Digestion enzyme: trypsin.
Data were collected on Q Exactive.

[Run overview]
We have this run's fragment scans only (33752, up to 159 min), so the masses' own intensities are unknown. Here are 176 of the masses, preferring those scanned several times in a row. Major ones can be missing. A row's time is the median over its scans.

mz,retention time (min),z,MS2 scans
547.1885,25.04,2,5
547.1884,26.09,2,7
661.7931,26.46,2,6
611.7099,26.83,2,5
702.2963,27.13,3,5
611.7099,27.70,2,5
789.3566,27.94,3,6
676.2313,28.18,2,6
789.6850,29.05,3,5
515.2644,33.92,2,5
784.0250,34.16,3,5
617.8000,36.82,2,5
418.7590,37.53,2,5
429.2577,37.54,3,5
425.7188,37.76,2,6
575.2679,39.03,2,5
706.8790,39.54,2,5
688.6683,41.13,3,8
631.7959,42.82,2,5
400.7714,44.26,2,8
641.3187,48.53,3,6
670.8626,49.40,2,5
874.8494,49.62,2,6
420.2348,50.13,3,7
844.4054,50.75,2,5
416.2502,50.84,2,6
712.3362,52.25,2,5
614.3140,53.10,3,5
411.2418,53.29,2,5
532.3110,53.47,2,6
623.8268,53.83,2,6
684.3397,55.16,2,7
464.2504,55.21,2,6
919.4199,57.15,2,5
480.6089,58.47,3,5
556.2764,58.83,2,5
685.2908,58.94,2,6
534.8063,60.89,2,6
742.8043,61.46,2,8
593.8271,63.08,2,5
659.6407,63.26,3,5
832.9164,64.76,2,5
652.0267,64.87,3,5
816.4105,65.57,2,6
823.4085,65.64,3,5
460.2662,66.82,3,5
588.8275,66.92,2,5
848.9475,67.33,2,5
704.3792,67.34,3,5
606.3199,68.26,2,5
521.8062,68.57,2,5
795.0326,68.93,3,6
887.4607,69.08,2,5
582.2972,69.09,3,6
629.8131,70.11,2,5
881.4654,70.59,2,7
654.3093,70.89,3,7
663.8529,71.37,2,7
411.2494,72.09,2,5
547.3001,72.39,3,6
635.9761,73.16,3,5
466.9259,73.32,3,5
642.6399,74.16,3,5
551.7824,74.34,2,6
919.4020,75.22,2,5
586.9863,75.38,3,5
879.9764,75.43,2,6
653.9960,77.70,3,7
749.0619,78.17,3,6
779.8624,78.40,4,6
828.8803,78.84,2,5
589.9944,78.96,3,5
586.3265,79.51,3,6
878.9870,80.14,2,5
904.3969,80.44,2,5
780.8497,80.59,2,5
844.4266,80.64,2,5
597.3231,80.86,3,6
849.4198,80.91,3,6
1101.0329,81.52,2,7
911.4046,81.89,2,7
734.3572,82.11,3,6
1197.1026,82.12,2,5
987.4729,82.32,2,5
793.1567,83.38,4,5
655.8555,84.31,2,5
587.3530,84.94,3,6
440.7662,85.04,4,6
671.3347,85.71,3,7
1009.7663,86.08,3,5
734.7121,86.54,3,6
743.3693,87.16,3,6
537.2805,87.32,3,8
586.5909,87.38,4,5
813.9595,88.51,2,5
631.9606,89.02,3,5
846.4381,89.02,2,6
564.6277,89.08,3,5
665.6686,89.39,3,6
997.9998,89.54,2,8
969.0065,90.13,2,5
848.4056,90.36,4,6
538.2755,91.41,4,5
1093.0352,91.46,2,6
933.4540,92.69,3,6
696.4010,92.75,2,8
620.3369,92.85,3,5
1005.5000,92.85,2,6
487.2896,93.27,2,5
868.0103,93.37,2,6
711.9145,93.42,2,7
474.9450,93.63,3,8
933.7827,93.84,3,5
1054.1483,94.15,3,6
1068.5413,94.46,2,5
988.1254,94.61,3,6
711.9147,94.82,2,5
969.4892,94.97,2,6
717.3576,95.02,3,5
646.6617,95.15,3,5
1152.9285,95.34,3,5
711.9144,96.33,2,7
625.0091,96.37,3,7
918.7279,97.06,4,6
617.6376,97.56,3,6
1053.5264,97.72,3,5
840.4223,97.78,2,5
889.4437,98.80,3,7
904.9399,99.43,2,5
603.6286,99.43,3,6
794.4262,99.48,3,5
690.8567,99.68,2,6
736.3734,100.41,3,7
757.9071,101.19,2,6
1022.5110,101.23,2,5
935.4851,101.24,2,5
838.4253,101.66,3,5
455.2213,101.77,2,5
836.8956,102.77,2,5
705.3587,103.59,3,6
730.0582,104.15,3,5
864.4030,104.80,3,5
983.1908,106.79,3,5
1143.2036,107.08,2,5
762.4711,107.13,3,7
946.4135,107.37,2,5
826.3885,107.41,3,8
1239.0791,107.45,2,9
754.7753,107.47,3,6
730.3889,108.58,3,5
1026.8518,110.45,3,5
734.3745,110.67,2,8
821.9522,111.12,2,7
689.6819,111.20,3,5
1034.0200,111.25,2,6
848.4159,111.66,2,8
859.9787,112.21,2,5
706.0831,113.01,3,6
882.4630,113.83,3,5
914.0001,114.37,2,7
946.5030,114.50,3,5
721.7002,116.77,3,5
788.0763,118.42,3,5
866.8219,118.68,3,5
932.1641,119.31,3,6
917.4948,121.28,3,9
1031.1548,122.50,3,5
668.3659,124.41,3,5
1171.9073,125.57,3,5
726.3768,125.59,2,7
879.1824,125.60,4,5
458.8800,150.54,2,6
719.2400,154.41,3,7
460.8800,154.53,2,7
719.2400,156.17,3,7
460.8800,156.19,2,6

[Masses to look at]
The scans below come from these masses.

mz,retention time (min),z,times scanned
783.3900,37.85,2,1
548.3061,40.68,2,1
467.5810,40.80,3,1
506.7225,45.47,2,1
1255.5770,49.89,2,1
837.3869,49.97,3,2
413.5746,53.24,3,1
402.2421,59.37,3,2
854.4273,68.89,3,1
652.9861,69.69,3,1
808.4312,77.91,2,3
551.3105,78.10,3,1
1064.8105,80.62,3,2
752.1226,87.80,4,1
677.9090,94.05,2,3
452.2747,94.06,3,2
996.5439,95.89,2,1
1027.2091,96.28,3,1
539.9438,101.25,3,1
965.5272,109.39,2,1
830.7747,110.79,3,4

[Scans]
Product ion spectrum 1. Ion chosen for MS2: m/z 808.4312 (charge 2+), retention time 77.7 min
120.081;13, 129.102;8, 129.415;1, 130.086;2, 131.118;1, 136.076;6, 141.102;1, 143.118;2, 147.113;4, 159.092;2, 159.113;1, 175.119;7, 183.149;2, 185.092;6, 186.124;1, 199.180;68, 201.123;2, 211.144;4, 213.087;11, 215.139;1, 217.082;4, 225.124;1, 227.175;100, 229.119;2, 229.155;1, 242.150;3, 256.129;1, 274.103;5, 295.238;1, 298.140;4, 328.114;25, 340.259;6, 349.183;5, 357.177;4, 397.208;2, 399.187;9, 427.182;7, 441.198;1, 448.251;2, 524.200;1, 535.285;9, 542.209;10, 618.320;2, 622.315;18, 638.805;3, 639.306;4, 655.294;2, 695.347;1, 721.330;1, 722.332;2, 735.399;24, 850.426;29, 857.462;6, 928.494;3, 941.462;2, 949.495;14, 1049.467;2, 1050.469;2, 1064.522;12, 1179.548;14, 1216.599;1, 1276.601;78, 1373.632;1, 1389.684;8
Annotation: nothing assigned
Suggested sequence: no reliable match

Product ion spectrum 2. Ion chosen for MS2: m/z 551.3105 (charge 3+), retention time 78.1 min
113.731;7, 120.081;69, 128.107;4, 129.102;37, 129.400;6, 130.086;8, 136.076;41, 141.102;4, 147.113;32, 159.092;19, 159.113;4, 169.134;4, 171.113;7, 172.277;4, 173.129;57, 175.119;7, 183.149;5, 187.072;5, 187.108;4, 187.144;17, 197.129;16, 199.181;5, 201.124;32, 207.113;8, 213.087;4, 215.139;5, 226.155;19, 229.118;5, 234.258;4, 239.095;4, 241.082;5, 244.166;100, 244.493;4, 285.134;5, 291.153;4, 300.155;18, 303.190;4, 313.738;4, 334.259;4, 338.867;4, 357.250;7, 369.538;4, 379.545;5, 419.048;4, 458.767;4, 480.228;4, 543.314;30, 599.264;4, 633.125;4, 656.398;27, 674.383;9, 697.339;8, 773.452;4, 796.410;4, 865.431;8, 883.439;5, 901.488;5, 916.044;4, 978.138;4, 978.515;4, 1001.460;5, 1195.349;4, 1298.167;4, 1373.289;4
Annotation: immonium F at 120.081 | y1-H2O at 129.102 | y1-NH3 at 130.086 | y1 at 147.113 | VS-CO internal at 159.113 | LG internal at 171.113 | SI-CO internal at 173.129 | GE internal at 187.072 | VS internal at 187.108 | SI internal at 201.124 | y2-H2O at 226.155 | y2 at 244.166 | HF internal at 285.134 | LGE internal at 300.155 | y3 at 357.250 | y5 at 543.314 | y6 at 656.398 | b6 at 697.339 | b7 at 796.410 | b8-H2O at 865.431 | b8 at 883.439 | b9-H2O at 978.515
Suggested sequence: INQHFGVSILGEIPK, confident, 99%

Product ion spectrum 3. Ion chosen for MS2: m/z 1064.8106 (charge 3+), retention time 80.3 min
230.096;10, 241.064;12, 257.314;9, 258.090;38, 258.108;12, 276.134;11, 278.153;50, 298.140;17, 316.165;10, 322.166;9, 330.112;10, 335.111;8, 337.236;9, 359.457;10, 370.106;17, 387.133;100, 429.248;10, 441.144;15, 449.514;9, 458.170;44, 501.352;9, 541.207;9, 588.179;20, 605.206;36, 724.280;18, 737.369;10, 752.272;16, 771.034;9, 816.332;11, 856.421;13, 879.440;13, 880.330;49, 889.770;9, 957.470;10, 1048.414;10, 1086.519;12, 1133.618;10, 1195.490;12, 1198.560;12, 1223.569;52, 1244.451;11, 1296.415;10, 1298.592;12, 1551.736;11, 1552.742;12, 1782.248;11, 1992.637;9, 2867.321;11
Annotation: a2 at 230.096 | b2 at 258.090 | FQ internal at 276.134 | y2 at 278.153 | PEA internal at 298.140 | b3 at 387.133 | b4 at 458.170 | b5-CH4SO at 541.207 | b5 at 605.206 | a6 at 724.280 | y6-H2O at 737.369 | b6 at 752.272 | b7-CH4SO at 816.332 | y7 at 856.421 | b7 at 880.330 | y8 at 957.470 | y9 at 1086.519 | y10 at 1223.569 | y14 at 1551.736 | y14 13C at 1552.742
Suggested sequence: C(+57.02)PEAM(+15.99)FQPSFLGMEASGIHETTYNSIMK, fairly confident, 90%

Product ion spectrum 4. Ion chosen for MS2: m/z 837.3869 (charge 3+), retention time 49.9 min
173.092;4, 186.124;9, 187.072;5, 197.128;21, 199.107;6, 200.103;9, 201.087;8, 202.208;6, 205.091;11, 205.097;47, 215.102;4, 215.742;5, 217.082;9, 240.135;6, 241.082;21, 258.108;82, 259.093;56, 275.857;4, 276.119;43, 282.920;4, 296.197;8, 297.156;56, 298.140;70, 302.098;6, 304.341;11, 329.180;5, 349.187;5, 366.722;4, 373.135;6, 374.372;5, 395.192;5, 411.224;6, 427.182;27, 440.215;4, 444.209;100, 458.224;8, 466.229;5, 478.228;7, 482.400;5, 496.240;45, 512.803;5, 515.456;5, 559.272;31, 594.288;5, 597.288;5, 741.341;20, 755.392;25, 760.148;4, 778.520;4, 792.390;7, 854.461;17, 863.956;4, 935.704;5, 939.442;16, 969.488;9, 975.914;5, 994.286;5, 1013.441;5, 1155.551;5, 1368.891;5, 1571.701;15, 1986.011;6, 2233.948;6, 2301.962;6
Annotation: EA-CO internal at 173.092 | GE internal at 187.072 | PV internal at 197.128 | TP internal at 199.107 | AQ internal at 200.103 | EA internal at 201.087 | VN(+0.98) internal at 215.102 | SE internal at 217.082 | b2-H2O at 240.135 | y2-H2O at 258.108 | y2-NH3 at 259.093 | y2 at 276.119 | PVV internal at 296.197 | PAQ internal at 297.156 | PAE internal at 298.140 | N(+0.98)GE internal at 302.098 | b3 at 329.180 | N(+0.98)GEA internal at 373.135 | PAEP internal at 395.192 | PVVN(+0.98) internal at 411.224 | y4-NH3 at 427.182 | b4-H2O at 440.215 | y4 at 444.209 | b4 at 458.224 | PAEPA internal at 466.229 | PTPAE internal at 496.240 | b5 at 559.272 | PAEPAQ internal at 594.288 | PVVN(+0.98)GE internal at 597.288 | y7 at 741.341 | b7 at 755.392 | b8 at 854.461 | y9 at 939.442 | b9 at 969.488 | b11 at 1155.551 | b15 at 1571.701
Suggested sequence: KEAETPVVN(+0.98)GEASEEPTPAEPAQE, fairly confident, 90%

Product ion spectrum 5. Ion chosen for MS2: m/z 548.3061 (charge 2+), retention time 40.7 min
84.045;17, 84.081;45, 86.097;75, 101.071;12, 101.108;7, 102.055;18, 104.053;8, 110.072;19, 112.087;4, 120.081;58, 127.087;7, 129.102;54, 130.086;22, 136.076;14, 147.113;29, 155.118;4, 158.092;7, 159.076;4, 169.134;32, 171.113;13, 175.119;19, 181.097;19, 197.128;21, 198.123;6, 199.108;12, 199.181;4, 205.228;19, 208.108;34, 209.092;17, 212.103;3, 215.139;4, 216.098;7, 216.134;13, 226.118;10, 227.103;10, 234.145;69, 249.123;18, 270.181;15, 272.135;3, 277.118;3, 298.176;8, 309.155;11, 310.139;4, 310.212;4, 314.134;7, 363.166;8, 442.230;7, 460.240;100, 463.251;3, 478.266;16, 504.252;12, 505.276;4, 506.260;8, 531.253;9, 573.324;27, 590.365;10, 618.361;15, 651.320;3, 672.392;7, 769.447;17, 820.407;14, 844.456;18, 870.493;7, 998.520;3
Annotation: immonium E-H2O at 84.045 | immonium K-NH3 at 84.081 | immonium L/I at 86.097 | a1 at 101.071 | immonium K at 101.108 | immonium E at 102.055 | y1-H2O at 129.102 | y1-NH3 at 130.086 | y1 at 147.113 | PV-CO internal at 169.134 | PT-CO internal at 171.113 | PT-H2O internal at 181.097 | PV internal at 197.128 | a2 at 198.123 | PT internal at 199.108 | b2-H2O at 208.108 | b2-NH3 at 209.092 | y2-H2O at 216.134 | b2 at 226.118 | PE internal at 227.103 | y2 at 234.145 | TPV internal at 298.176 | b3-H2O at 309.155 | b3-NH3 at 310.139 | PVI internal at 310.212 | PES internal at 314.134 | y4-H2O at 442.230 | y4 at 460.240 | b5-H2O at 505.276 | b5-NH3 at 506.260 | y5 at 573.324 | b6-H2O at 618.361 | y6 at 672.392 | y7 at 769.447 | b8-H2O at 844.456 | y8 at 870.493
Suggested sequence: QPTPVIPESK, confident, 99%

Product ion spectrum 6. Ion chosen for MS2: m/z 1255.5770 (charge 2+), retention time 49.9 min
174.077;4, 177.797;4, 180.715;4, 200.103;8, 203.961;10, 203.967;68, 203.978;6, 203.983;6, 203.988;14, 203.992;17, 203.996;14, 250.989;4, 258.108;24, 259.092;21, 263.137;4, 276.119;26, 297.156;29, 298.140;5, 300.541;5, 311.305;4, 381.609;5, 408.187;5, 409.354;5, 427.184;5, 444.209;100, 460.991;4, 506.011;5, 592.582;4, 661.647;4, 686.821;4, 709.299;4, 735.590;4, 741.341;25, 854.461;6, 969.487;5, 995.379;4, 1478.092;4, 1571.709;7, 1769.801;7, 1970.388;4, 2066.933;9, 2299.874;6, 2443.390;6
Same neutral mass as scan 4, at another charge and at about the same time. Recurring here: scan 4's b8, b9, b15, y2, y4 and y7.
Annotation: AQ internal at 200.103 | y2-H2O at 258.108 | y2-NH3 at 259.092 | y2 at 276.119 | PAQ internal at 297.156 | PAE internal at 298.140 | y4-NH3 at 427.184 | y4 at 444.209 | y7 at 741.341 | b8 at 854.461 | b9 at 969.487 | b15 at 1571.709 | b17 at 1769.801 | b20 at 2066.933
Suggested sequence: KEAETPVVN(+0.98)GEASEEPTPAEPAQE, fairly confident, 90%

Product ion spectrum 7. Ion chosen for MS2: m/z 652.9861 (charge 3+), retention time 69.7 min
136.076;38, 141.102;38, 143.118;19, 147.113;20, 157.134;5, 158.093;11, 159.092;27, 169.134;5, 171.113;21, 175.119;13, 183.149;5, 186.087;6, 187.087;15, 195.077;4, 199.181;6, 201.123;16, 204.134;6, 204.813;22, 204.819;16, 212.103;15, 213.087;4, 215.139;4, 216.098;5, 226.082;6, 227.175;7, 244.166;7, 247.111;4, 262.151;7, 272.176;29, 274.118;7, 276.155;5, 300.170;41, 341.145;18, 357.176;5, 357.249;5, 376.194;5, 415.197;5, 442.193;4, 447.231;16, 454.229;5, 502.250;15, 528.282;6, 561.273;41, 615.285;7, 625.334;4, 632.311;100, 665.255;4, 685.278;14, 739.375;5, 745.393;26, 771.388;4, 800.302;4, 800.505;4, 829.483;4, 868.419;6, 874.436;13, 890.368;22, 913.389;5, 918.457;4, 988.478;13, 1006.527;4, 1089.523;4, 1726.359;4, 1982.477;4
Annotation: y1-NH3 at 158.093 | immonium W at 159.092 | y1 at 175.119 | AN internal at 186.087 | PN internal at 212.103 | DP internal at 213.087 | TN internal at 216.098 | y2 at 262.151 | a2 at 272.176 | b2 at 300.170 | PNE internal at 341.145 | NEI internal at 357.176 | y3 at 376.194 | WLD internal at 415.197 | PNET internal at 442.193 | y4 at 447.231 | b4 at 528.282 | y5 at 561.273 | y6-NH3 at 615.285 | b5 at 625.334 | y6 at 632.311 | PNETNE internal at 685.278 | b6 at 739.375 | y7 at 745.393 | b7 at 868.419 | y8 at 874.436 | y9 at 988.478 | y10 at 1089.523
Suggested sequence: IWLDPNETNEIANANSR, confident, 99%

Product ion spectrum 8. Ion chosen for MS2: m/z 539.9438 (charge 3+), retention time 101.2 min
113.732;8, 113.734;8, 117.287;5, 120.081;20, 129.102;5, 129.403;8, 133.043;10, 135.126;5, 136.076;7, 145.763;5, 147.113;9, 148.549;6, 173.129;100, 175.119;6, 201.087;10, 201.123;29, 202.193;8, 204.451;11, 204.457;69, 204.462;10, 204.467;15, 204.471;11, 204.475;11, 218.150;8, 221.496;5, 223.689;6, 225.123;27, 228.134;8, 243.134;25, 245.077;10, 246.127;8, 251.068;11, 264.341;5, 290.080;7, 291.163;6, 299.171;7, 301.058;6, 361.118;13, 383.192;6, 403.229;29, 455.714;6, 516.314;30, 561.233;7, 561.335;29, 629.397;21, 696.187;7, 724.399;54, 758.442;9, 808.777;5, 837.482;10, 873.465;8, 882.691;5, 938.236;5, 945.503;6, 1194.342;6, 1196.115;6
Annotation: y1-H2O at 129.102 | immonium C(cam) at 133.043 | y1 at 147.113 | a2 at 173.129 | b2 at 201.123 | y2 at 218.150 | INA internal at 299.171 | AEC(+57.02) internal at 361.118 | b4-H2O at 383.192 | y4 at 403.229 | y5 at 516.314 | b5 at 561.233 | y6 at 629.397 | y7 at 758.442 | y8 at 873.465
Suggested sequence: SIAEC(+57.02)LADELINAAK, confident, 99%

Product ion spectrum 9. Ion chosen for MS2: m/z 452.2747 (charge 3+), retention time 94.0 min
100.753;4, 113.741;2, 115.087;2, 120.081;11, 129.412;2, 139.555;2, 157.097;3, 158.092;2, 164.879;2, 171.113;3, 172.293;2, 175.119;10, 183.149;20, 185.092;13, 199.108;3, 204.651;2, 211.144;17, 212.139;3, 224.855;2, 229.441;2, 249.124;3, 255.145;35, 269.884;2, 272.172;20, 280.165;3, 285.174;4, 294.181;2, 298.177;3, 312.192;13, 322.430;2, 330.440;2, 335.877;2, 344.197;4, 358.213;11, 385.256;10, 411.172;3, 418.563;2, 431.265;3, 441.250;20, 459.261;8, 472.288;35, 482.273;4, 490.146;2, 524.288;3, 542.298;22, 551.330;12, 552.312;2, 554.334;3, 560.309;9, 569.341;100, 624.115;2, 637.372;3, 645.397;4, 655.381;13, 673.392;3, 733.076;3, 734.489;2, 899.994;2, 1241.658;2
Annotation: immonium F at 120.081 | PS-CO internal at 157.097 | y1-NH3 at 158.092 | a2 at 171.113 | y1 at 175.119 | PI-CO internal at 183.149 | PS internal at 185.092 | b2 at 199.108 | PI internal at 211.144 | FT internal at 249.124 | y2-NH3 at 255.145 | y2 at 272.172 | IPS-H2O internal at 280.165 | y5++ at 285.174 | b3-H2O at 294.181 | IPS internal at 298.177 | b3 at 312.192 | PIF internal at 358.213 | y3 at 385.256 | a4 at 431.265 | b4-H2O at 441.250 | b4 at 459.261 | y4 at 472.288 | b5-H2O at 542.298 | y5-H2O at 551.330 | y5-NH3 at 552.312 | b5 at 560.309 | y5 at 569.341 | a6 at 645.397 | b6-H2O at 655.381 | b6 at 673.392
Suggested sequence: TPIFTLIPSIPR, confident, 99%

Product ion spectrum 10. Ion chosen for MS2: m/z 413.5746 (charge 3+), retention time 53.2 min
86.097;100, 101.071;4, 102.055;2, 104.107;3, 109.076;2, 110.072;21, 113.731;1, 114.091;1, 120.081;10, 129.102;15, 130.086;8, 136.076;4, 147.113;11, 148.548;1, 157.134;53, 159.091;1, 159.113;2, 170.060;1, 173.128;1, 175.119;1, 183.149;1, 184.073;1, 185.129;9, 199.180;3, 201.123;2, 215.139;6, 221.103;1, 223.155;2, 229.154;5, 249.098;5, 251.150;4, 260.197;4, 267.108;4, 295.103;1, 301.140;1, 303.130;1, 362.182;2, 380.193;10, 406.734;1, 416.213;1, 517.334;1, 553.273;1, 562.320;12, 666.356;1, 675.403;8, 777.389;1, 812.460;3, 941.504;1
Annotation: immonium L/I at 86.097 | immonium Q at 101.071 | immonium E at 102.055 | immonium H at 110.072 | y1-H2O at 129.102 | y1-NH3 at 130.086 | y1 at 147.113 | a2 at 157.134 | LS-CO internal at 173.128 | b2 at 185.129 | LS internal at 201.123 | HL-CO internal at 223.155 | EH-H2O internal at 249.098 | HL internal at 251.150 | y2 at 260.197 | EH internal at 267.108 | SSQ internal at 303.130 | IEH-H2O internal at 362.182 | IEH internal at 380.193 | y7++ at 406.734 | LSSQ internal at 416.213 | y5 at 562.320 | y6 at 675.403 | y7 at 812.460 | y8 at 941.504
Suggested sequence: AIIEHLSSQLK, confident, 99%

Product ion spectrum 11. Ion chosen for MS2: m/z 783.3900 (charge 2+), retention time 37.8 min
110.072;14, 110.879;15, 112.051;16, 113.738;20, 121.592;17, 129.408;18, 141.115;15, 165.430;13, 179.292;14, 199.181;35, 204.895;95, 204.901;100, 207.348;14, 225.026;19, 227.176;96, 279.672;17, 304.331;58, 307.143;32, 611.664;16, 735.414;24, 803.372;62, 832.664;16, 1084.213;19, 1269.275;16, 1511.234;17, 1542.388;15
Annotation: immonium H at 110.072 | a2 at 199.181 | b2 at 227.176 | y2 at 307.143 | y7 at 803.372
Suggested sequence: ILVQDGHPGENVC(+57.02)K, tentative, 60%

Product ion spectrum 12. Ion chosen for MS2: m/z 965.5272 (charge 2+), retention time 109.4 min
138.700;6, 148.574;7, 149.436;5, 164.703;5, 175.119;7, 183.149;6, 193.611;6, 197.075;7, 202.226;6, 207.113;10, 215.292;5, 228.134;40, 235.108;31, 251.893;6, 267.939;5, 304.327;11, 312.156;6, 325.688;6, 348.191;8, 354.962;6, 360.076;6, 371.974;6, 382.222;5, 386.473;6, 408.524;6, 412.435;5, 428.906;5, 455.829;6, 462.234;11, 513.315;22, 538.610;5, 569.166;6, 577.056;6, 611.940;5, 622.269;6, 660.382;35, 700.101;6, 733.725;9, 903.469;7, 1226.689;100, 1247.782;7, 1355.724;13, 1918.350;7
Annotation: y1 at 175.119 | a2 at 207.113 | IN internal at 228.134 | b2 at 235.108 | b3 at 348.191 | b4 at 462.234 | y4 at 513.315 | y5 at 660.382 | y7 at 903.469 | y10 at 1226.689 | y11 at 1355.724
Suggested sequence: SFINLEPILQDFPLQR, confident, 99%

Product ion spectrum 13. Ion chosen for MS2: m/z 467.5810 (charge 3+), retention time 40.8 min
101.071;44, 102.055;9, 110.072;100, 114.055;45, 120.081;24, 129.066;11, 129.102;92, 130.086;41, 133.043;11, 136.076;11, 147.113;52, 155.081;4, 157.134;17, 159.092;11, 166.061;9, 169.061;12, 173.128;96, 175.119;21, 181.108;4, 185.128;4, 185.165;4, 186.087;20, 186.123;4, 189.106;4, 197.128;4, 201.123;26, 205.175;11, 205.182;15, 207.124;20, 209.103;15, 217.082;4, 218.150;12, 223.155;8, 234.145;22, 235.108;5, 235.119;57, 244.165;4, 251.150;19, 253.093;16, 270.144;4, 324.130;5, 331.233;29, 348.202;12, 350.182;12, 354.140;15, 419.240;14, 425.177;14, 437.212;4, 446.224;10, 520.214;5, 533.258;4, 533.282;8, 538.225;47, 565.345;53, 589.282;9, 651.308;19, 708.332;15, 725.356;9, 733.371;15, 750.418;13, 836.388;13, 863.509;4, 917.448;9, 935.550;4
Annotation: immonium Q at 101.071 | immonium H at 110.072 | b1 at 114.055 | y1-H2O at 129.102 | y1-NH3 at 130.086 | y1 at 147.113 | y2-NH3 at 201.123 | y2 at 218.150 | DHA internal at 324.130 | y3 at 331.233 | PHL internal at 348.202 | TDH internal at 354.140 | PHLA internal at 419.240 | TDHA internal at 425.177 | DHAL internal at 437.212 | b5-H2O at 520.214 | b5 at 538.225 | y5 at 565.345 | b6 at 651.308 | b7 at 708.332 | y7 at 750.418 | b8 at 836.388 | y8 at 863.509
Suggested sequence: (+42.01)-ATDHALGQPHLAK, confident, 99%

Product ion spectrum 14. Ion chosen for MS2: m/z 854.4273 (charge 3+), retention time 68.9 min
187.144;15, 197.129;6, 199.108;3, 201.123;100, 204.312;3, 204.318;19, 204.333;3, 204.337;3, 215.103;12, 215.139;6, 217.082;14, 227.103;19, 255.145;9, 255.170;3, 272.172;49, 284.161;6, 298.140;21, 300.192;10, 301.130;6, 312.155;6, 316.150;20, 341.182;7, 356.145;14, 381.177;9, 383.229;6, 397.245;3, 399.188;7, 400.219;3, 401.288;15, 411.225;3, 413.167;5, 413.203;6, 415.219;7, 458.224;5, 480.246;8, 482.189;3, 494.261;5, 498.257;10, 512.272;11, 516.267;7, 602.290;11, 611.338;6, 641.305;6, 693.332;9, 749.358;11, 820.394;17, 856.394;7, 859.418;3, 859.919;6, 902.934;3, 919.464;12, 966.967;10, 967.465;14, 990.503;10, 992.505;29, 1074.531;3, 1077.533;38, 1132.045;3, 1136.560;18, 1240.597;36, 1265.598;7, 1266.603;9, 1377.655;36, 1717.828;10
Annotation: TL-CO internal at 187.144 | TL-H2O internal at 197.129 | EP-CO internal at 199.108 | b2 at 201.123 | VD internal at 215.103 | TL internal at 215.139 | DT internal at 217.082 | EP internal at 227.103 | y2-NH3 at 255.145 | y2 at 272.172 | VDT-H2O internal at 298.140 | b3 at 300.192 | HY internal at 301.130 | VDT internal at 316.150 | PSGV internal at 341.182 | b4 at 415.219 | b5-H2O at 498.257 | b5 at 516.267 | y5 at 602.290 | b6-H2O at 611.338 | PSGVHY internal at 641.305 | y6 at 749.358 | y7 at 820.394 | y16++ at 859.418 | y16++ 13C at 859.919 | y17++ at 902.934 | y8 at 919.464 | y19++ at 966.967 | y19++ 13C at 967.465 | y9 at 990.503 | y10 at 1077.533 | y11 at 1240.597 | y12 at 1377.655 | y16 at 1717.828
Suggested sequence: TVVDTLGASPSGVHYSAVAFNSEPR, confident, 99%

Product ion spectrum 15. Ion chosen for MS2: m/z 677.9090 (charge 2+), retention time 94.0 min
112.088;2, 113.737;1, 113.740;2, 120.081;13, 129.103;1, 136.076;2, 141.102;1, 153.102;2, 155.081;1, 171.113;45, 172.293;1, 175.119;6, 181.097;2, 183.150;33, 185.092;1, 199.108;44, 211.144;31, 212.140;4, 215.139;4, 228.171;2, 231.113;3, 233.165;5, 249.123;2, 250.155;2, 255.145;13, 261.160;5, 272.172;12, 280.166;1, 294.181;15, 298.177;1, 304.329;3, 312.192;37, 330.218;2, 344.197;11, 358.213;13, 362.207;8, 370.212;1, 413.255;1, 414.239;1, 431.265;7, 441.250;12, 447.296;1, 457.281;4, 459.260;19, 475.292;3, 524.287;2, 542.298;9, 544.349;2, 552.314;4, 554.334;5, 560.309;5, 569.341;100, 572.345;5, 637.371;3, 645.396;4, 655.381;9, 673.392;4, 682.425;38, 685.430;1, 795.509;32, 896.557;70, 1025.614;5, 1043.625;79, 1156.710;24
The same neutral mass as scan 9, at another charge and at about the same time. Recurring here: scan 9's b2, b3, b4, b5, b6, y1, y2 and y5.
Annotation: immonium R-NH3 at 112.088 | immonium F at 120.081 | a2 at 171.113 | y1 at 175.119 | b2-H2O at 181.097 | PI-CO internal at 183.150 | PS internal at 185.092 | b2 at 199.108 | PI internal at 211.144 | TL internal at 215.139 | FT-H2O internal at 231.113 | IF-CO internal at 233.165 | FT internal at 249.123 | y2-NH3 at 255.145 | IF internal at 261.160 | y2 at 272.172 | IPS-H2O internal at 280.166 | b3-H2O at 294.181 | IPS internal at 298.177 | b3 at 312.192 | IFT-H2O internal at 344.197 | PIF internal at 358.213 | IFT internal at 362.207 | a4 at 431.265 | b4-H2O at 441.250 | b4 at 459.260 | IFTL internal at 475.292 | b5-H2O at 542.298 | y5-NH3 at 552.314 | b5 at 560.309 | y5 at 569.341 | PIFTL internal at 572.345 | a6 at 645.396 | b6-H2O at 655.381 | b6 at 673.392 | y6 at 682.425 | PIFTLI internal at 685.430 | y7 at 795.509 | y8 at 896.557 | y9-H2O at 1025.614 | y9 at 1043.625 | y10 at 1156.710
Suggested sequence: TPIFTLIPSIPR, confident, 99%

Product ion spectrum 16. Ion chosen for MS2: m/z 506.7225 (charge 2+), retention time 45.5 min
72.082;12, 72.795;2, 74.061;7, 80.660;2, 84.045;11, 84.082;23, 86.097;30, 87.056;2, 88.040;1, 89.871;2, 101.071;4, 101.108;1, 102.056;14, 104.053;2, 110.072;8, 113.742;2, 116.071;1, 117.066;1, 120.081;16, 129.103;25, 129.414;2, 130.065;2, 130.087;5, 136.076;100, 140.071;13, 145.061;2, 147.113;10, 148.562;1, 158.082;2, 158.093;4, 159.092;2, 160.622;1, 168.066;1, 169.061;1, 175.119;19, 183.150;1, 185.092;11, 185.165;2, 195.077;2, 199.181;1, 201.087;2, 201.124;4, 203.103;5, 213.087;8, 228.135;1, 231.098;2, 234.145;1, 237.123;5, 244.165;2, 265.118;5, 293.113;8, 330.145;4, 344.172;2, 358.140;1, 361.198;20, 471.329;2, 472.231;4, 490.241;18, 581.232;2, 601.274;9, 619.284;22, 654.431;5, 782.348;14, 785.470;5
Annotation: immonium T at 74.061 | immonium E-H2O at 84.045 | a1 at 102.056 | immonium Y at 136.076 | y1-NH3 at 158.093 | immonium W at 159.092 | y1 at 175.119 | a2 at 203.103 | b2-H2O at 213.087 | b2 at 231.098 | TY-CO internal at 237.123 | TY internal at 265.118 | YE internal at 293.113 | y2-NH3 at 344.172 | y2 at 361.198 | y3-H2O at 472.231 | y3 at 490.241 | y4-H2O at 601.274 | y4 at 619.284 | y5 at 782.348
Suggested sequence: ETYEEWR, confident, 98%

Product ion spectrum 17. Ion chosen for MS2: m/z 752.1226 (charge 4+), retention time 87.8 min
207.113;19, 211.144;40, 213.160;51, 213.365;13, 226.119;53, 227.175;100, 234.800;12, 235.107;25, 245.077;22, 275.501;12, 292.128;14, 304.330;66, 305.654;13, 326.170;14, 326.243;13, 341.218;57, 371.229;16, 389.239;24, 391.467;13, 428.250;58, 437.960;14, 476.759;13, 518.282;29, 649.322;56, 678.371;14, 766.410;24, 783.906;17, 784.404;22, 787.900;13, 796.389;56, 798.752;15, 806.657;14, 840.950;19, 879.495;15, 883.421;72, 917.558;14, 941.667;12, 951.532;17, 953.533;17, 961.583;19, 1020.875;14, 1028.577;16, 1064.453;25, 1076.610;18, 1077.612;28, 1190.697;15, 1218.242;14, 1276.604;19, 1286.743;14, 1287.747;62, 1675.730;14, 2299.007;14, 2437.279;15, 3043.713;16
Annotation: b2 at 213.160 | b3 at 341.218 | y3-H2O at 371.229 | y3 at 389.239 | y4 at 518.282 | y5 at 649.322 | b14++ at 783.906 | b14++ 13C at 784.404 | y6 at 796.389 | y7 at 883.421
Suggested sequence: VLQVANDHRDVTFAIADEQSFMEELK, fairly confident, 90%

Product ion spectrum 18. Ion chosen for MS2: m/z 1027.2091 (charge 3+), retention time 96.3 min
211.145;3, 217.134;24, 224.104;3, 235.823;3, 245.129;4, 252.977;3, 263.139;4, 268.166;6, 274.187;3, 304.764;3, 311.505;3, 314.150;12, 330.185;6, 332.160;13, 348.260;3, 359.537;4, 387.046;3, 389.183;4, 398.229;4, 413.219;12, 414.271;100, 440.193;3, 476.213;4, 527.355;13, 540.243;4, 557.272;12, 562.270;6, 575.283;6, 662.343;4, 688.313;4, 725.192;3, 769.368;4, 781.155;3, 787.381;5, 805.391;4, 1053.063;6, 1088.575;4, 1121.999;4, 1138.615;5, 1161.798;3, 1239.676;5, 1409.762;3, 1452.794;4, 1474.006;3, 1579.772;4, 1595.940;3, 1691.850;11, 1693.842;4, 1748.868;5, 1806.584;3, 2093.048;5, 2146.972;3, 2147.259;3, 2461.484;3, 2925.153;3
Annotation: IP internal at 211.145 | PF-CO internal at 217.134 | b3-H2O at 224.104 | PF internal at 245.129 | VAP internal at 268.166 | SPF-H2O internal at 314.150 | VMV internal at 330.185 | SPF internal at 332.160 | b4 at 389.183 | y4 at 414.271 | b5 at 476.213 | y5 at 527.355 | PEAGNA internal at 540.243 | b6-H2O at 557.272 | PFSVM internal at 562.270 | b6 at 575.283 | b7-H2O at 688.313 | b8-H2O at 787.381 | b8 at 805.391 | y21++ at 1053.063 | y22++ at 1088.575 | y12 at 1239.676 | y14 at 1452.794
Suggested sequence: GSPFSVMVVAPEAGNAIGRPC(+57.02)GVGLEIPGLK, fairly confident, 90%

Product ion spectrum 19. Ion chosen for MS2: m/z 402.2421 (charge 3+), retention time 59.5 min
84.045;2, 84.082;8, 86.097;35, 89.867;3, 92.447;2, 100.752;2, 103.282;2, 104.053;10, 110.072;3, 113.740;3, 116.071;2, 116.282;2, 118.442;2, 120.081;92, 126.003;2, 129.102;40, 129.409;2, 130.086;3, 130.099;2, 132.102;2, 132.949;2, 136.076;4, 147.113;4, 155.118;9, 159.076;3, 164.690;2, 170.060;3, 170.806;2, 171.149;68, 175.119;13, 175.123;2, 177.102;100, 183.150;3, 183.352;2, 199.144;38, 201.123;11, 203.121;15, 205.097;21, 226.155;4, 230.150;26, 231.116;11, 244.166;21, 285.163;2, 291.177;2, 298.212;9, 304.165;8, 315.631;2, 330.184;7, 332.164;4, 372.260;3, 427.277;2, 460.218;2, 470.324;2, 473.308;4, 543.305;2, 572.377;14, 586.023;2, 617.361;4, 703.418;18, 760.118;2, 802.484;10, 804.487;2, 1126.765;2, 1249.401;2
Annotation: immonium K-NH3 at 84.082 | immonium M at 104.053 | immonium F at 120.081 | y1-H2O at 129.102 | y1-NH3 at 130.086 | y1 at 147.113 | VV-CO internal at 171.149 | a2 at 177.102 | VV internal at 199.144 | VT internal at 201.123 | VM-CO internal at 203.121 | b2 at 205.097 | y2-H2O at 226.155 | TK internal at 230.150 | VM internal at 231.116 | y2 at 244.166 | VVV internal at 298.212 | b3 at 304.165 | VVM internal at 330.184 | MVT internal at 332.164 | y3 at 372.260 | y4 at 473.308 | y5 at 572.377 | y6 at 703.418 | y7 at 802.484
Suggested sequence: GFVVVMVTKPK, confident, 99%

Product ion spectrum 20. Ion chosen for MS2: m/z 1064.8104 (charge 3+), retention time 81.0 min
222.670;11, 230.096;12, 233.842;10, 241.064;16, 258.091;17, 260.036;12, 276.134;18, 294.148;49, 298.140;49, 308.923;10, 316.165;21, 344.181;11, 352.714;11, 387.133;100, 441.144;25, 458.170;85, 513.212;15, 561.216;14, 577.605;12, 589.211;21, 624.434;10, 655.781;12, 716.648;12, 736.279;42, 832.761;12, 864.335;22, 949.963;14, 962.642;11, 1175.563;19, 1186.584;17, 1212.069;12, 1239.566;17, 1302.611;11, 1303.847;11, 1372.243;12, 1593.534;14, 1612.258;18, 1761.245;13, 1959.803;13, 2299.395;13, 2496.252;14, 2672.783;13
The same precursor as scan 3. A modification may sit on another residue here, which would move the fragments between the two sites. Shared peaks include that scan's b2, b3 and b4.
Annotation: a2 at 230.096 | b2 at 258.091 | FQ internal at 276.134 | y2 at 294.148 | PEA internal at 298.140 | b3 at 387.133 | b4 at 458.170 | a5 at 561.216 | b5 at 589.211 | b6 at 736.279 | b7 at 864.335 | y10-CH4SO at 1175.563 | y10 at 1239.566 | y23++ at 1302.611
Suggested sequence: C(+57.02)PEAMFQPSFLGMEASGIHETTYNSIM(+15.99)K, fairly confident, 90%

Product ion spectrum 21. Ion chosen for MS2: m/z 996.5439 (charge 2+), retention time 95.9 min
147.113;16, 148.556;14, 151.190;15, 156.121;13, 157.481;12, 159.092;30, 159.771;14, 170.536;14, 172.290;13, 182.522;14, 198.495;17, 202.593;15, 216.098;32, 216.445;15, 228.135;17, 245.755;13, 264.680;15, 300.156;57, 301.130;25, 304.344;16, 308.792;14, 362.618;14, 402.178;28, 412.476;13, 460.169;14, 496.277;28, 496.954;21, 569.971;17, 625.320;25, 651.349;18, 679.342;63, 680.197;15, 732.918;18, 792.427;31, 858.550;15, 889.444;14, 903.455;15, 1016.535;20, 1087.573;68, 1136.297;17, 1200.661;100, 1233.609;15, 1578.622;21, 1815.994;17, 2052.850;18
Annotation: y1 at 147.113 | b3 at 300.156 | a6 at 651.349 | b6 at 679.342 | b7 at 792.427 | y7 at 903.455 | y8 at 1016.535 | y9 at 1087.573 | y10 at 1200.661
Suggested sequence: IADLEHILALLRDENEK, fairly confident, 90%

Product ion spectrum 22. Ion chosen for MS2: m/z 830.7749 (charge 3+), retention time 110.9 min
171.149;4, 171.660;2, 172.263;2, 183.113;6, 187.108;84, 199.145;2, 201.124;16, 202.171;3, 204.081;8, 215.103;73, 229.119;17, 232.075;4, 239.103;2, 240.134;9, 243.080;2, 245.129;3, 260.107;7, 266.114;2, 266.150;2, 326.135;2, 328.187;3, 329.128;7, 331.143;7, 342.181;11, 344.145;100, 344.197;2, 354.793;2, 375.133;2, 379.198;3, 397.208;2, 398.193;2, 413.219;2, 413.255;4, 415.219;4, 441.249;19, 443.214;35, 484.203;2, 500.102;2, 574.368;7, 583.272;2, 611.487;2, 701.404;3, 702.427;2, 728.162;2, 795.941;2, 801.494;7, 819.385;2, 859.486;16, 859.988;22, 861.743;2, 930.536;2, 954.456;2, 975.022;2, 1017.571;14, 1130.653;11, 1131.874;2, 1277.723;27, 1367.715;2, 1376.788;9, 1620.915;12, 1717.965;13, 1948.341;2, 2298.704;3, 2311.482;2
Annotation: VV-CO internal at 171.149 | LS-H2O internal at 183.113 | a2 at 187.108 | VV internal at 199.145 | LS internal at 201.124 | C(+57.02)A-CO internal at 204.081 | b2 at 215.103 | VE internal at 229.119 | C(+57.02)A internal at 232.075 | PF internal at 245.129 | VC(+57.02) internal at 260.107 | APP internal at 266.150 | b3-H2O at 326.135 | VEV internal at 328.187 | C(+57.02)AP internal at 329.128 | VC(+57.02)A internal at 331.143 | PPF internal at 342.181 | b3 at 344.145 | PFV internal at 344.197 | APPF internal at 413.219 | a4 at 415.219 | PPFV internal at 441.249 | b4 at 443.214 | y5 at 574.368 | PPFVFL internal at 701.404 | y6 at 702.427 | y7 at 801.494 | y15++ at 859.486 | y15++ 13C at 859.988 | y8 at 930.536 | y17++ at 975.022 | y9 at 1017.571 | y10 at 1130.653 | y11 at 1277.723 | y12 at 1376.788 | y14 at 1620.915 | y15 at 1717.965
Suggested sequence: DVEVVC(+57.02)APPFVFLSEVQGSLR(+14.02)K, leaning, 80%

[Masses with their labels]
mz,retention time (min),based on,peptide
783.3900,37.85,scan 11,ILVQDGHPGENVC(+57.02)K (uncertain)
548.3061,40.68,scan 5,QPTPVIPESK
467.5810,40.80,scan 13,(+42.01)-ATDHALGQPHLAK
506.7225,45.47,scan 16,ETYEEWR
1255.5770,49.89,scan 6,KEAETPVVN(+0.98)GEASEEPTPAEPAQE
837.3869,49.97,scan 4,KEAETPVVN(+0.98)GEASEEPTPAEPAQE
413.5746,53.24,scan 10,AIIEHLSSQLK
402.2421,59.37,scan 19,GFVVVMVTKPK
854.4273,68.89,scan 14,TVVDTLGASPSGVHYSAVAFNSEPR
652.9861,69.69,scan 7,IWLDPNETNEIANANSR
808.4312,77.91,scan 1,unknown
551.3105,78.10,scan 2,INQHFGVSILGEIPK
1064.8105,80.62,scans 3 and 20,C(+57.02)PEAM(+15.99)FQPSFLGMEASGIHETTYNSIMK
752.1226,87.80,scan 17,VLQVANDHRDVTFAIADEQSFMEELK
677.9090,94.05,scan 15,TPIFTLIPSIPR
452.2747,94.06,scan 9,TPIFTLIPSIPR
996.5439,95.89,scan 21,IADLEHILALLRDENEK
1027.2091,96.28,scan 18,GSPFSVMVVAPEAGNAIGRPC(+57.02)GVGLEIPGLK
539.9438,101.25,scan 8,SIAEC(+57.02)LADELINAAK
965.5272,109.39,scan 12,SFINLEPILQDFPLQR
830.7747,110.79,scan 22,DVEVVC(+57.02)APPFVFLSEVQGSLR(+14.02)K (uncertain)